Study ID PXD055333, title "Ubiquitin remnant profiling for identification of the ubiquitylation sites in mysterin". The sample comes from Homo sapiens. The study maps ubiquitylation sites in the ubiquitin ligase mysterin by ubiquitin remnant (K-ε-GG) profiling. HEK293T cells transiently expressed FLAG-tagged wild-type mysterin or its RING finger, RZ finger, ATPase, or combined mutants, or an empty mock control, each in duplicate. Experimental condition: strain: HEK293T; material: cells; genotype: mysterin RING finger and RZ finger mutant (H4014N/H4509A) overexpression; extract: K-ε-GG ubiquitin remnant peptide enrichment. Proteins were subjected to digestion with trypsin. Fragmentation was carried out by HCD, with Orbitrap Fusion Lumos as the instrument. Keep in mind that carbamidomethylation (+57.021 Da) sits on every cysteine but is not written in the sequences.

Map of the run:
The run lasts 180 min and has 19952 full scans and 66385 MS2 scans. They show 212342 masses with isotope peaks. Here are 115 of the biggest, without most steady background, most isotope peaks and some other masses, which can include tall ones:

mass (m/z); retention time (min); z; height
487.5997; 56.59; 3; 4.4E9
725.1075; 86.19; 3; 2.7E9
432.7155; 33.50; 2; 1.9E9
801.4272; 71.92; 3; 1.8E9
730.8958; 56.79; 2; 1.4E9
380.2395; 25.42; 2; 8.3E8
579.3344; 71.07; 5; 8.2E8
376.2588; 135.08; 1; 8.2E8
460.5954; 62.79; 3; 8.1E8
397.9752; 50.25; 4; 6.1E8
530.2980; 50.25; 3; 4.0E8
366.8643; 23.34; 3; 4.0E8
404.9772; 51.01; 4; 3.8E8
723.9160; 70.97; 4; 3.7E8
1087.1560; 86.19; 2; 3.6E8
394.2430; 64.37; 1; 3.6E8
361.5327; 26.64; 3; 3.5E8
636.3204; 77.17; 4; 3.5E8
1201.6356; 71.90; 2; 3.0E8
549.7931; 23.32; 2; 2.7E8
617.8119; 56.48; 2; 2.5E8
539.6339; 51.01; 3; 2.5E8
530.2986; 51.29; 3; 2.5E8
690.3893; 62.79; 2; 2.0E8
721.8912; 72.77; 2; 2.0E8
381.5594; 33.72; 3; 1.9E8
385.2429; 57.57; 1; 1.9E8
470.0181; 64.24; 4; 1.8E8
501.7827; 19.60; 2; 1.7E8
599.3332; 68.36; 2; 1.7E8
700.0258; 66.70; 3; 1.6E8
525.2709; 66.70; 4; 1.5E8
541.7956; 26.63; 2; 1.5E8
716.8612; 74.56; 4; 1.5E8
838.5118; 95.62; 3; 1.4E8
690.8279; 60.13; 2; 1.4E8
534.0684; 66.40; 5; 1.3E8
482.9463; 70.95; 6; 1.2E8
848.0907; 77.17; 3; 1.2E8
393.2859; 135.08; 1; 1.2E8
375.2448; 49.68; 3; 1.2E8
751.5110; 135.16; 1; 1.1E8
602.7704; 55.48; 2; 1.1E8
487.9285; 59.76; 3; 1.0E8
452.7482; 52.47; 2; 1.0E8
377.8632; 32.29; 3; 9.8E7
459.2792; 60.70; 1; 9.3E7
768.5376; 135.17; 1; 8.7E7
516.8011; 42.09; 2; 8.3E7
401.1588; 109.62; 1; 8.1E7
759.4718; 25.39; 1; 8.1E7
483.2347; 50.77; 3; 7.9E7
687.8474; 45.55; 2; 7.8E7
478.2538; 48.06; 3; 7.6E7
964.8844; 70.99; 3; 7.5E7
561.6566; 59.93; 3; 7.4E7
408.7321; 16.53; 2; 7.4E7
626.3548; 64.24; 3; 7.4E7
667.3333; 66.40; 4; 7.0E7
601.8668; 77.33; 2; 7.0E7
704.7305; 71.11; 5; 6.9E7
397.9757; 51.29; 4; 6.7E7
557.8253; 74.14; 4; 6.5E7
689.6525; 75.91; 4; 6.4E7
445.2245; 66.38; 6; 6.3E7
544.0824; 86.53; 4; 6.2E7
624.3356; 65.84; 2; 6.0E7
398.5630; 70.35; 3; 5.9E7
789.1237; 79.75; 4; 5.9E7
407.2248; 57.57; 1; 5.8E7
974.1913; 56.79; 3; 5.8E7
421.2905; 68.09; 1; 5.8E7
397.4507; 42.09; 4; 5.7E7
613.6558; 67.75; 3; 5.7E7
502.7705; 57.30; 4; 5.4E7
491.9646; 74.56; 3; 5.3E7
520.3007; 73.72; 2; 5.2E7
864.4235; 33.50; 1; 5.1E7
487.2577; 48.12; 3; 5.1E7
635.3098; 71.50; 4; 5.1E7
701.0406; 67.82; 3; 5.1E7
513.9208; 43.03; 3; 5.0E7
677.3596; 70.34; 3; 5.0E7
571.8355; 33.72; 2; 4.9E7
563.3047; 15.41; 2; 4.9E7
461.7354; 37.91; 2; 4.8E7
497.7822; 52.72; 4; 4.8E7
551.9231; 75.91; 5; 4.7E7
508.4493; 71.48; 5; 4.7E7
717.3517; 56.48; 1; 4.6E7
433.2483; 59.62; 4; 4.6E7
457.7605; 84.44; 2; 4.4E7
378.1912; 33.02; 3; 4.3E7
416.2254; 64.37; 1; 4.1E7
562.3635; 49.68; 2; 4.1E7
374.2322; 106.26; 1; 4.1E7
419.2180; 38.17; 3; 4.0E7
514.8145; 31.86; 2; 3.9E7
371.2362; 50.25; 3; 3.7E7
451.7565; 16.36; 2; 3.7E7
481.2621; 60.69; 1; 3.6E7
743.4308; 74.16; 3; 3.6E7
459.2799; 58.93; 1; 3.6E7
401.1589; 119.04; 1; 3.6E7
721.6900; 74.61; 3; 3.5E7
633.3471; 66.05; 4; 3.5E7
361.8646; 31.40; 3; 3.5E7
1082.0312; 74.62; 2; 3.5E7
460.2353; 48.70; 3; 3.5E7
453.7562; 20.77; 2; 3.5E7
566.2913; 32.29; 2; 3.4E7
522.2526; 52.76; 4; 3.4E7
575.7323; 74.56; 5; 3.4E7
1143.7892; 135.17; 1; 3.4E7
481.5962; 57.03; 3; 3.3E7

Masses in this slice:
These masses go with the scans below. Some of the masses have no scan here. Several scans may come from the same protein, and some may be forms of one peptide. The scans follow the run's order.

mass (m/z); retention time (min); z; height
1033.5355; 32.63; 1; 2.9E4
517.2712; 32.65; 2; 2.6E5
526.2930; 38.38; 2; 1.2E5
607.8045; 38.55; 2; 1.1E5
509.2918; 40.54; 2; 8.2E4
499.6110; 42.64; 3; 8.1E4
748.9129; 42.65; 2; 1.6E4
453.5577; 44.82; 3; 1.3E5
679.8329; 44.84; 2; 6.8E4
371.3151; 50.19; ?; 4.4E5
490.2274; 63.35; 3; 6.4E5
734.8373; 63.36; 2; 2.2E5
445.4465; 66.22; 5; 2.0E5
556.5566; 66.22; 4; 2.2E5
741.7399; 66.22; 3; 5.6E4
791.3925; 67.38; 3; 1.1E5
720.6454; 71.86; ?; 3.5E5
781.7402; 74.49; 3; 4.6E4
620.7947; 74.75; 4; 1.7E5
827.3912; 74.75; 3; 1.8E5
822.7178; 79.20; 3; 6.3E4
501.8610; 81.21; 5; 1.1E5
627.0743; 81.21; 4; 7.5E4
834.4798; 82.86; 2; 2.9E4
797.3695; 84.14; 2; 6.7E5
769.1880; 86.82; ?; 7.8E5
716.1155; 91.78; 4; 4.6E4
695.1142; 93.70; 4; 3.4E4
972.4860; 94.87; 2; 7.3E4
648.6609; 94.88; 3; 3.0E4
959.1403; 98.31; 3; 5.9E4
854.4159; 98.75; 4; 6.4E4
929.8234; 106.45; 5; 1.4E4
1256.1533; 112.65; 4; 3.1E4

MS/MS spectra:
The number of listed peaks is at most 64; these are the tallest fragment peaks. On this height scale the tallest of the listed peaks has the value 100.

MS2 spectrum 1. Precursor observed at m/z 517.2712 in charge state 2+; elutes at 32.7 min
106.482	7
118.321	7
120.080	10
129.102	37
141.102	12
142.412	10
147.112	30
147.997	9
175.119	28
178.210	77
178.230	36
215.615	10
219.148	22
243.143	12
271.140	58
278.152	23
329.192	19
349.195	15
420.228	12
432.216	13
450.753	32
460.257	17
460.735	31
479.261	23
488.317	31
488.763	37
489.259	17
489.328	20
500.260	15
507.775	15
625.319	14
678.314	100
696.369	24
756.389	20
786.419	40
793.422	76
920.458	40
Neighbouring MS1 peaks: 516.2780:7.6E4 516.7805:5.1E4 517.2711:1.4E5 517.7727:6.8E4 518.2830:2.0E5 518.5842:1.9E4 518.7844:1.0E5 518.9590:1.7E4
Explained peaks: 147.11 = y1 | 278.15 = y2 | 349.20 = y3 | 420.23 = y4 | 678.31 = y6 | 920.46 = y7 | 460.74 = y7++ | 756.39 = b6 | 129.10 = y1-H2O
Putative peptide: LK[GG]EEAAMK
Estimated confidence: 99%

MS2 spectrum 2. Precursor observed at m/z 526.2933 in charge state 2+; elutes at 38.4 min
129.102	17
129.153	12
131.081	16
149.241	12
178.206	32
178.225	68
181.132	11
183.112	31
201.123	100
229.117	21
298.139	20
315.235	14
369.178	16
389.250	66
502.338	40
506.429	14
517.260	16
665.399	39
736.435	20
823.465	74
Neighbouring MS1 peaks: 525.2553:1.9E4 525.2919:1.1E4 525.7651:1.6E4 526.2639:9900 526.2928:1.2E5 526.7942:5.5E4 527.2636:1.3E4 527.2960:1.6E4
Explained peaks: 389.25 = y2 | 502.34 = y3 | 665.40 = y4 | 736.44 = y5 | 823.47 = y6 | 229.12 = b2 | 129.10 = y1-H2O | 298.14 = b3-H2O | 369.18 = b4-H2O | 201.12 = a2
Putative peptide: EVSAYIK[GG]K
Estimated confidence: 90%
Other candidates: EVSAYIKK[GG] - 5%

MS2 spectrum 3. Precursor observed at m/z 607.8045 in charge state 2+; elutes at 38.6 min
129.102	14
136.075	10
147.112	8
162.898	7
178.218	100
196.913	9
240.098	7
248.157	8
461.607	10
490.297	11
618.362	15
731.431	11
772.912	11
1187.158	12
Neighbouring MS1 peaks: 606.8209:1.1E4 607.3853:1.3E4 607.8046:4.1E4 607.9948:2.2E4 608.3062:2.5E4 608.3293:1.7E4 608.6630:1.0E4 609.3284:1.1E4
Explained peaks: 147.11 = y1 | 248.16 = y2 | 490.30 = y3 | 618.36 = y4 | 731.43 = y5 | 129.10 = y1-H2O
Putative peptide: [Gln->pyro-Glu]-QDEQLQK[GG]TK
Estimated confidence: 99%

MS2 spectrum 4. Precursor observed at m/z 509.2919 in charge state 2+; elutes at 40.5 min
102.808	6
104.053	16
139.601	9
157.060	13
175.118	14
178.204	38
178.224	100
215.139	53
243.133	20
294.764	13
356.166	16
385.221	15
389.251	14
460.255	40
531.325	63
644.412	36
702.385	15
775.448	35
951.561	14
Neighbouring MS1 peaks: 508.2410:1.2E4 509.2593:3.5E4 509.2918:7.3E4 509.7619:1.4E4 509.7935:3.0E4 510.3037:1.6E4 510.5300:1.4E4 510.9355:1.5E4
Explained peaks: 389.25 = y2 | 531.33 = y4 | 644.41 = y5 | 775.45 = y6 | 243.13 = b2 | 356.17 = b3-H2O | 215.14 = a2 | 385.22 = internal AAK[GG] | 104.05 = imm M
Putative peptide: EIMLAAK[GG]K
Estimated confidence: 55%
Other candidates: EIMLAAKK[GG] - 45%

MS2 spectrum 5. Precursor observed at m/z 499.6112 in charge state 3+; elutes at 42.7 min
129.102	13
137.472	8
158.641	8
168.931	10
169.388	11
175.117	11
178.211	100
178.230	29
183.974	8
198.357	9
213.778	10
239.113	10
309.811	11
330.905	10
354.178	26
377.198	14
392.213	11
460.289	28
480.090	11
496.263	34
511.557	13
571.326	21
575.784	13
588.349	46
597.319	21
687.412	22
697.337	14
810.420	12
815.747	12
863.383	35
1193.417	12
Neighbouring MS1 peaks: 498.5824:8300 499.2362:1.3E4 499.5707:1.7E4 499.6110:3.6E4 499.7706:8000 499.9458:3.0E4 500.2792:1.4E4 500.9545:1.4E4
Explained peaks: 175.12 = y1 | 460.29 = y4 | 588.35 = y5 | 687.41 = y6 | 697.34 = b5 | 810.42 = b6 | 571.33 = y5-NH3
Putative peptide: TK[GG]DHTLVQTIAR
Estimated confidence: 90%

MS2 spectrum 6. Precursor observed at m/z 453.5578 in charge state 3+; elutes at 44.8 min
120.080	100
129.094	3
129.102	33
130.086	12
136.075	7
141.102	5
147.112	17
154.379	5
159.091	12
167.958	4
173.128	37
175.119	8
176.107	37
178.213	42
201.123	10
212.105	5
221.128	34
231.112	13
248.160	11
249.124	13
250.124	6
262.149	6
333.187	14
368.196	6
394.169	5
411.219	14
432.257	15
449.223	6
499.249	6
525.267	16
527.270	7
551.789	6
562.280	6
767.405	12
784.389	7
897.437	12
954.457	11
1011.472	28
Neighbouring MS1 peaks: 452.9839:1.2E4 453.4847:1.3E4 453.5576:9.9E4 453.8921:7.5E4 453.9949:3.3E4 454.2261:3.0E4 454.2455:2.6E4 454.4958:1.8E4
Explained peaks: 147.11 = y1 | 248.16 = y2 | 411.22 = y3 | 525.27 = y4 | 767.41 = y5 | 1011.47 = y7 | 249.12 = b2 | 129.10 = y1-H2O | 130.09 = y1-NH3 | 231.11 = b2-H2O | 221.13 = a2 | 173.13 = internal TV-CO | 201.12 = internal TV | 120.08 = imm F | 136.08 = imm Y
Putative peptide: FTVDEK[GG]NYTK
Estimated confidence: 99%

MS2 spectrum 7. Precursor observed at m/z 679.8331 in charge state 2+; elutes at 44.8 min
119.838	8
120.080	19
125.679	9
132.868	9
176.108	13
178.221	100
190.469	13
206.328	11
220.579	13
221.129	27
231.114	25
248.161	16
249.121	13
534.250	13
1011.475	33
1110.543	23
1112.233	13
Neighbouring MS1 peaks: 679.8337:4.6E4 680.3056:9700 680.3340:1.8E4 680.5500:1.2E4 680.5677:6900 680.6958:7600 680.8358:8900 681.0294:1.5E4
The same neutral mass as scan 6, in a different charge state and at about the same time. The peaks in common include scan 6's b2, y2 and y7.
Explained peaks: 248.16 = y2 | 1011.48 = y7 | 1110.54 = y8 | 249.12 = b2 | 231.11 = b2-H2O | 221.13 = a2 | 120.08 = imm F
Putative peptide: FTVDEK[GG]NYTK
Estimated confidence: 85%

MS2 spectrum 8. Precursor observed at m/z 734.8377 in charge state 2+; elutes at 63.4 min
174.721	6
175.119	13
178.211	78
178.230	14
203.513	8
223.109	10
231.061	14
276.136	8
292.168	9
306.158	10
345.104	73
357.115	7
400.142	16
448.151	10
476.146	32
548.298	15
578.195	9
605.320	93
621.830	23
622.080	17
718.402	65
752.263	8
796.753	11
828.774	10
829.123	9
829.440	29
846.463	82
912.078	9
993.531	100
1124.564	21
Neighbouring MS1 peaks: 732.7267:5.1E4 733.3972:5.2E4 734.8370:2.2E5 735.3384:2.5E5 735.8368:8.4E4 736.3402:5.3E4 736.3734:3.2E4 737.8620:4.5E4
Explained peaks: 175.12 = y1 | 306.16 = y2 | 548.30 = y3 | 605.32 = y4 | 718.40 = y5 | 846.46 = y6 | 993.53 = y7 | 1124.56 = y8 | 231.06 = b2 | 345.10 = b3 | 476.15 = b4 | 829.44 = y6-NH3 | 448.15 = a4 | 276.14 = internal FQ
Putative peptide: DDNMFQIGK[GG]MR
Estimated confidence: 99%

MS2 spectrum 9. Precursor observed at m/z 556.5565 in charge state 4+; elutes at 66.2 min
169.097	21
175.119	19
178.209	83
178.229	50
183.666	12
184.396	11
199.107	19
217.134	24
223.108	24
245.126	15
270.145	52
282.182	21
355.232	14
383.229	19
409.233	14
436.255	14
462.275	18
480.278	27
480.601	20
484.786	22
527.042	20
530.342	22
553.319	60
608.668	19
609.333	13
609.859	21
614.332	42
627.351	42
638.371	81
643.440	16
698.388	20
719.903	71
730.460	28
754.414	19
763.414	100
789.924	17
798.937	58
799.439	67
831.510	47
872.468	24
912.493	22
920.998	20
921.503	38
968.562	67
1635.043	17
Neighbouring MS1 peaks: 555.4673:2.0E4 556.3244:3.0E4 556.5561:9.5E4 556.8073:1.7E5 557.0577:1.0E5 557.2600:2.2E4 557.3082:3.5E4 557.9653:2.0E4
Explained peaks: 175.12 = y1 | 530.34 = y3 | 730.46 = y5 | 831.51 = y6 | 968.56 = y7 | 484.79 = y7++ | 553.32 = y8++ | 609.86 = y9++ | 638.37 = y10++ | 719.90 = y11++ | 763.41 = y12++ | 798.94 = y13++ | 872.47 = y14++ | 921.00 = y15++ | 614.33 = y15+++ | 199.11 = b2 | 270.15 = b3 | 383.23 = b4 | 480.28 = b5 | 627.35 = b6 | 698.39 = b7 | 754.41 = y12-H2O++ | 789.92 = y13-H2O++ | 912.49 = y15-NH3++ | 462.28 = b5-H2O | 609.33 = b6-H2O | 355.23 = a4 | 169.10 = internal PA | 282.18 = internal PAI | 799.44 = y13++ 13C | 921.50 = y15++ 13C
Putative peptide: TPAIPFASYGLHHTSLLK[GG]R
Estimated confidence: 98%

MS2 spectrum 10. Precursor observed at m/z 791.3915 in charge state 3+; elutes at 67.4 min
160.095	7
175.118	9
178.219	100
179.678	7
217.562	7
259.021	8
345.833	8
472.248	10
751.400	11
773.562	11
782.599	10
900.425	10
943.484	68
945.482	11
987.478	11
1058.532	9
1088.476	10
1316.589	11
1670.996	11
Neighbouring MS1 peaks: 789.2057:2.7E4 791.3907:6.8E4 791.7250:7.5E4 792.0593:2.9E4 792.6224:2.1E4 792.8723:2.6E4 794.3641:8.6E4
Explained peaks: 175.12 = y1 | 943.48 = y8 | 472.25 = y8++ | 900.43 = b8 | 987.48 = b9 | 1058.53 = b10 | 1316.59 = b12
Putative peptide: TK[GG]VGDGDLSAEEIPENEVSLR
Estimated confidence: 90%

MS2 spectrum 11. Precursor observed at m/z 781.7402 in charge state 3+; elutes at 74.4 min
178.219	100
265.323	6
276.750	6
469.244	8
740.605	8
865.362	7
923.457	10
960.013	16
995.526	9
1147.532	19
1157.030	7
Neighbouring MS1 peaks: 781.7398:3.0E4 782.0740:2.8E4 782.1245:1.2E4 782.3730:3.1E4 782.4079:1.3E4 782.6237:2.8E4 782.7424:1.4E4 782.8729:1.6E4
Explained peaks: 923.46 = y8 | 960.01 = y18++ | 995.53 = y19++
Putative peptide: [Gln->pyro-Glu]-QK[GG]ASGDSARPVLLQVAESAYR
Estimated confidence: 60%

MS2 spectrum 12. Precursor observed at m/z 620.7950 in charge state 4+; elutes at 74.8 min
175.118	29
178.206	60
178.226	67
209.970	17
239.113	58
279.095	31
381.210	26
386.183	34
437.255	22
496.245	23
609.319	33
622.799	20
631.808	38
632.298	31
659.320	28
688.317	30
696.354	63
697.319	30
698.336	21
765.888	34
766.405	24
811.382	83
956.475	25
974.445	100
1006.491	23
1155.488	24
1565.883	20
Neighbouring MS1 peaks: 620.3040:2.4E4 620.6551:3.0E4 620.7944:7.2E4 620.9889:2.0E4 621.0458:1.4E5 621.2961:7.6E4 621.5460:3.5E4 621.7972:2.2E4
Explained peaks: 381.21 = y3 | 496.25 = y4 | 609.32 = y5 | 696.35 = y6 | 811.38 = y7 | 974.45 = y8 | 239.11 = b2 | 386.18 = b3 | 631.81 = b12++ | 697.32 = b13++ | 622.80 = b12-H2O++ | 688.32 = b13-H2O++ | 279.10 = internal YD
Putative peptide: THFGGGK[GG]TTGFGMIYDSLDYAK
Estimated confidence: 90%

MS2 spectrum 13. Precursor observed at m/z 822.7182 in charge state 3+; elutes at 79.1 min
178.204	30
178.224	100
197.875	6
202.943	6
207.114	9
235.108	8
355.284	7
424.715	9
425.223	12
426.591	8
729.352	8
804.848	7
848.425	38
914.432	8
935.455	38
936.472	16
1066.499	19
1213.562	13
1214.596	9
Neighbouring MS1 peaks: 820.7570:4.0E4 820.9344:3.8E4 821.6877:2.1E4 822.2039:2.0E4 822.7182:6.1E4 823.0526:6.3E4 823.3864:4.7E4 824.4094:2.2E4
Explained peaks: 848.43 = y7 | 424.72 = y7++ | 935.46 = y8 | 1066.50 = y9 | 1213.56 = y10 | 235.11 = b2 | 207.11 = a2
Putative peptide: YASIEK[GG]NGEFFMSPNDFVTR
Estimated confidence: 90%

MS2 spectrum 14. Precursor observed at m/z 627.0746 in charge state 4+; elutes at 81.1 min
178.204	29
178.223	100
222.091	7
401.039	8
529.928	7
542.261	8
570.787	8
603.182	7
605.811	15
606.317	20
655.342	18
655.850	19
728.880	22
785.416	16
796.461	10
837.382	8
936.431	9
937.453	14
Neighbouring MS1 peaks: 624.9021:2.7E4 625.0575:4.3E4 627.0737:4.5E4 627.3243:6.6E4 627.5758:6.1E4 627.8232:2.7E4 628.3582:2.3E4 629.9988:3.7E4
Explained peaks: 605.81 = y11++ | 655.34 = y12++ | 728.88 = y13++ | 785.42 = y14++ | 837.38 = b7 | 936.43 = b8 | 606.32 = y11++ 13C | 655.85 = y12++ 13C
Putative peptide: MYKTTPDVIFVFGFRTHFGGGK
Estimated confidence: 60%

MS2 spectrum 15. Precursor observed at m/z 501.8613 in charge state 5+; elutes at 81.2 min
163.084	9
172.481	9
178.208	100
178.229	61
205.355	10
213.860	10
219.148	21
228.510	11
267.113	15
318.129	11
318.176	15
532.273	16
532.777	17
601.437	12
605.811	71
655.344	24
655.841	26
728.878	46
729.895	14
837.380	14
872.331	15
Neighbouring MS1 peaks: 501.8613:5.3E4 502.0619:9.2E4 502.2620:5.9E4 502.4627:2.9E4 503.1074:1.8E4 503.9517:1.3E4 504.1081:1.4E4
Explained peaks: 318.18 = y4 | 532.27 = y10++ | 605.81 = y11++ | 655.34 = y12++ | 728.88 = y13++ | 837.38 = b7 | 267.11 = a2 | 532.78 = y10++ 13C | 655.84 = y12++ 13C
Putative peptide: MYKTTPDVIFVFGFRTHFGGGK
Estimated confidence: 90%

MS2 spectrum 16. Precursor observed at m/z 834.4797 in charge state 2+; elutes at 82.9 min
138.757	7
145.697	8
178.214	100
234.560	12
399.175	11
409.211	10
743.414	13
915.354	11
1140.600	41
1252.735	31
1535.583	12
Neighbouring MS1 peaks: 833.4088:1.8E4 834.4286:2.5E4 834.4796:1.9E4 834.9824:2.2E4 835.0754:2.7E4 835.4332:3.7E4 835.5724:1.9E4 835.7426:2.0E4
Explained peaks: 743.41 = y7 | 1252.74 = y12
Putative peptide: LTNSPTVIVMVGLPAR
Estimated confidence: 60%

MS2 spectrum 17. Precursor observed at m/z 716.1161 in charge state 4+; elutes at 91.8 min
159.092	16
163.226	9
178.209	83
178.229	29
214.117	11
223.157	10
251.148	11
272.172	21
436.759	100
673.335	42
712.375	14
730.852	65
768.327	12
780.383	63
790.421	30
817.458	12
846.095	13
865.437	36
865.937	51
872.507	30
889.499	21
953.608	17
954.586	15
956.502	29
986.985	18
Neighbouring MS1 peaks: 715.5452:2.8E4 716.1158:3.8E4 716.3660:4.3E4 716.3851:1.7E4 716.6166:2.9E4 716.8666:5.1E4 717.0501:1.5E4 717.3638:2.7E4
Explained peaks: 872.51 = y7 | 436.76 = y7++ | 673.34 = y11++ | 730.85 = y12++ | 780.38 = y13++ | 865.44 = y15++ | 986.99 = y17++ | 790.42 = b5 | 889.50 = b6 | 214.12 = internal VN | 159.09 = imm W | 865.94 = y15++ 13C
Putative peptide: K[GG]LTWFVNEGLVDGWDDPRFPTVR
Estimated confidence: 90%

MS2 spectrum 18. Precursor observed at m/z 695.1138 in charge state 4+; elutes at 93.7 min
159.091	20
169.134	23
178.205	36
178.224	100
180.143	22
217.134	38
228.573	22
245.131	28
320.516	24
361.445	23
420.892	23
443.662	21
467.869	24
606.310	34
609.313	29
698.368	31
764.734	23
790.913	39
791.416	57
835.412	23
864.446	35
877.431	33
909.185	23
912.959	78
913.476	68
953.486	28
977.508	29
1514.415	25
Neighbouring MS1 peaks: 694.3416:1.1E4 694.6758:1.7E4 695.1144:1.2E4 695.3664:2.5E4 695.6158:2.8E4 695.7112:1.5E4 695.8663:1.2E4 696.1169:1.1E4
Explained peaks: 877.43 = y7 | 790.91 = y13++ | 864.45 = y14++ | 912.96 = y15++ | 977.51 = y16++ | 245.13 = b2 | 835.41 = b23+++ | 609.31 = y5-NH3 | 217.13 = a2 | 159.09 = imm W | 791.42 = y13++ 13C
Putative peptide: LMLAAGGPLEPFWALYAVHNQSHVR
Estimated confidence: 90%

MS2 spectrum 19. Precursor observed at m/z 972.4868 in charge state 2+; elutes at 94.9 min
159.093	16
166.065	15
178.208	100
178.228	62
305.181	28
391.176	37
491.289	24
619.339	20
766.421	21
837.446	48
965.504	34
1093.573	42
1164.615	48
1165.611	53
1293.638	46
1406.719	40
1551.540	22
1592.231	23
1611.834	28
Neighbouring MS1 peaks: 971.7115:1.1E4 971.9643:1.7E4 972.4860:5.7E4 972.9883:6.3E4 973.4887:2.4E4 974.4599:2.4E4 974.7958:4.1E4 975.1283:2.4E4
Explained peaks: 305.18 = y3 | 491.29 = y5 | 619.34 = y6 | 766.42 = y7 | 837.45 = y8 | 965.50 = y9 | 1093.57 = y10 | 1164.62 = y11 | 1293.64 = y12 | 1406.72 = y13 | 391.18 = b3 | 159.09 = imm W | 1165.61 = y11 13C
Putative peptide: WFGFLEAQQAFQSVGTK
Estimated confidence: 99%

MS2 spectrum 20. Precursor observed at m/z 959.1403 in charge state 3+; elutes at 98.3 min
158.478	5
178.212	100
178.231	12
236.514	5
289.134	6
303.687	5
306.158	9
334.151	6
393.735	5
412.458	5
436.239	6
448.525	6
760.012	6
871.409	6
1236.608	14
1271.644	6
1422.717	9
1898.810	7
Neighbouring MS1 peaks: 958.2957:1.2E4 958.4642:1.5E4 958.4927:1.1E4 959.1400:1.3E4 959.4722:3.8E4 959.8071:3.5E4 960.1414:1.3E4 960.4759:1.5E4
Explained peaks: 436.24 = y4 | 1236.61 = y10 | 1422.72 = y12 | 1271.64 = y22++ | 334.15 = b2 | 306.16 = a2
Putative peptide: WFGFLEAQQAFQSVGTK[GG]WDVSTTK
Estimated confidence: 60%

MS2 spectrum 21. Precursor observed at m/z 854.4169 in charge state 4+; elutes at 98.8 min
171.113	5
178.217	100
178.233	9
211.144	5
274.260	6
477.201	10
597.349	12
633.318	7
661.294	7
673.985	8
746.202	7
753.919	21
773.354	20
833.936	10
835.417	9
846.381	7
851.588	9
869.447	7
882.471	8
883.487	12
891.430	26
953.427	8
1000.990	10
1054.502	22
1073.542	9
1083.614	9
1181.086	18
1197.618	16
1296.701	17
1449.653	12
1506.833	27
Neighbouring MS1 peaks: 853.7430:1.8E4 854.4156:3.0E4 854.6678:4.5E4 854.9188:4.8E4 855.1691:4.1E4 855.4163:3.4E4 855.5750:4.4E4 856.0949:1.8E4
Explained peaks: 597.35 = y5 | 882.47 = y8 | 1197.62 = y11 | 1296.70 = y12 | 1506.83 = y14 | 753.92 = y14++ | 833.94 = y15++ | 869.45 = y16++ | 1181.09 = y21++ | 891.43 = b7 | 1054.50 = b8 | 661.29 = b5-NH3 | 211.14 = internal PI | 477.20 = internal PTYD
Putative peptide: TGNK[GG]YNVYPTYDFACPIVDSIEGVTHALR
Estimated confidence: 90%

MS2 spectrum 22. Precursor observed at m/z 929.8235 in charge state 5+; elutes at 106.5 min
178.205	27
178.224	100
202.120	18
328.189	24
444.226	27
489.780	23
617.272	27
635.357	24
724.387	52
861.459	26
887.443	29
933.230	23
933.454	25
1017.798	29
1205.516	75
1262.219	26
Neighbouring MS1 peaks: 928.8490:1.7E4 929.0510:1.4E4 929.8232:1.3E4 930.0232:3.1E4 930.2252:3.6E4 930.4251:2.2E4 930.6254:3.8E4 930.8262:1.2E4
Explained peaks: 724.39 = y5 | 887.44 = y6 | 444.23 = y6++ | 328.19 = b3 | 933.45 = b9
Putative peptide: VLDVSNSFAVPFDEDDKDDSVWFLDHDYLENMYGMFK[GG]K
Estimated confidence: 50%
Other candidates: VLDVSNSFAVPFDEDDKDDSVWFLDHDYLENMYGMFKK[GG] - 5%

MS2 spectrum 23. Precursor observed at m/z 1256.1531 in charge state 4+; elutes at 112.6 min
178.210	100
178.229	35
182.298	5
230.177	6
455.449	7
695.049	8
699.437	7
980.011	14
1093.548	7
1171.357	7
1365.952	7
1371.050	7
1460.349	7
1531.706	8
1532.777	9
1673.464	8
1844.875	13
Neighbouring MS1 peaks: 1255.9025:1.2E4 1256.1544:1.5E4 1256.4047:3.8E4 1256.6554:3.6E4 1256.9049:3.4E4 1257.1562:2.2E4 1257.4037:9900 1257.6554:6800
Explained peaks: no assignments
Putative peptide: unidentified

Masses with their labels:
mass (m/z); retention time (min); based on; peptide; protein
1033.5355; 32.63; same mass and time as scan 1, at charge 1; LK[GG]EEAAMK; FAM162A
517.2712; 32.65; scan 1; LK[GG]EEAAMK; FAM162A
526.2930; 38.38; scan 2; EVSAYIK[GG]K (site uncertain); EEF1A2
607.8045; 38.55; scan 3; [Gln->pyro-Glu]-QDEQLQK[GG]TK; CLTA
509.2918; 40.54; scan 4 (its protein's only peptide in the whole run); EIMLAAK[GG]K (site uncertain); COX5B (rests on one peptide)
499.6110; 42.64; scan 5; TK[GG]DHTLVQTIAR; RRP1B
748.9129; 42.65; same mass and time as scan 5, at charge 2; TK[GG]DHTLVQTIAR; RRP1B
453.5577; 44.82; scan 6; FTVDEK[GG]NYTK; ADI1
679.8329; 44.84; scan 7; FTVDEK[GG]NYTK; ADI1
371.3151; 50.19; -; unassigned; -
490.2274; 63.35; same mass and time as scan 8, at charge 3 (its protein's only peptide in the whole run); DDNMFQIGK[GG]MR; SUB1 (rests on one peptide)
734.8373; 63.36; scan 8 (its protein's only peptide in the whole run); DDNMFQIGK[GG]MR; SUB1 (rests on one peptide)
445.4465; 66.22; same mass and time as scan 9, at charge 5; TPAIPFASYGLHHTSLLK[GG]R; SMPD4
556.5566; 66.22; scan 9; TPAIPFASYGLHHTSLLK[GG]R; SMPD4
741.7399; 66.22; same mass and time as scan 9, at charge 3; TPAIPFASYGLHHTSLLK[GG]R; SMPD4
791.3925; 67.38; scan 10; TK[GG]VGDGDLSAEEIPENEVSLR; RRP1B
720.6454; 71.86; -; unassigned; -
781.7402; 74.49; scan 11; [Gln->pyro-Glu]-QK[GG]ASGDSARPVLLQVAESAYR (uncertain); SLC25A13, if the peptide is right
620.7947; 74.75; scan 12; THFGGGK[GG]TTGFGMIYDSLDYAK; RPS24
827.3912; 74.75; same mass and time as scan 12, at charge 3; THFGGGK[GG]TTGFGMIYDSLDYAK; RPS24
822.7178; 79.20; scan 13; YASIEK[GG]NGEFFMSPNDFVTR; SLC25A13
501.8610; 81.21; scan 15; MYKTTPDVIFVFGFRTHFGGGK; RPS24
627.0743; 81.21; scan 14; MYKTTPDVIFVFGFRTHFGGGK (uncertain); RPS24, if the peptide is right
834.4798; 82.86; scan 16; LTNSPTVIVMVGLPAR (uncertain); PFKFB3, if the peptide is right
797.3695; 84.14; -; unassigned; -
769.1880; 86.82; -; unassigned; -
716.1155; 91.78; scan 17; K[GG]LTWFVNEGLVDGWDDPRFPTVR; EPRS1
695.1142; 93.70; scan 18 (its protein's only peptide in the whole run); LMLAAGGPLEPFWALYAVHNQSHVR; SUOX (rests on one peptide)
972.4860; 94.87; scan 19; WFGFLEAQQAFQSVGTK; EPRS1
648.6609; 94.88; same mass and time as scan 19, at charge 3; WFGFLEAQQAFQSVGTK; EPRS1
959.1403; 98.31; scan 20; WFGFLEAQQAFQSVGTK[GG]WDVSTTK (uncertain); EPRS1, if the peptide is right
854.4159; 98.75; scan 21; TGNK[GG]YNVYPTYDFACPIVDSIEGVTHALR; EPRS1
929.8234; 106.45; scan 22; VLDVSNSFAVPFDEDDKDDSVWFLDHDYLENMYGMFK[GG]K (uncertain); PSMD7, if the peptide is right
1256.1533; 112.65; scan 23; unassigned; -

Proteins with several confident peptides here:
- Scans 5 and 10: 2 peptides of Ribosomal RNA processing protein 1 homolog B (RRP1B, Q14684). These scans cover residues 203-214 and 237-257 of its 758 residues.
- Scans 12 and 15: 2 peptides of Small ribosomal subunit protein eS24 (RPS24, P62847). These scans cover residues 47-83 of its 133 residues. Scan 14 may belong here too.
- Scans 17, 19 and 21: 3 peptides of Bifunctional glutamate/proline--tRNA ligase (EPRS1, P07814). These scans cover residues 150-166, 367-395 and 437-459 of its 1512 residues. Scan 20 may belong here too.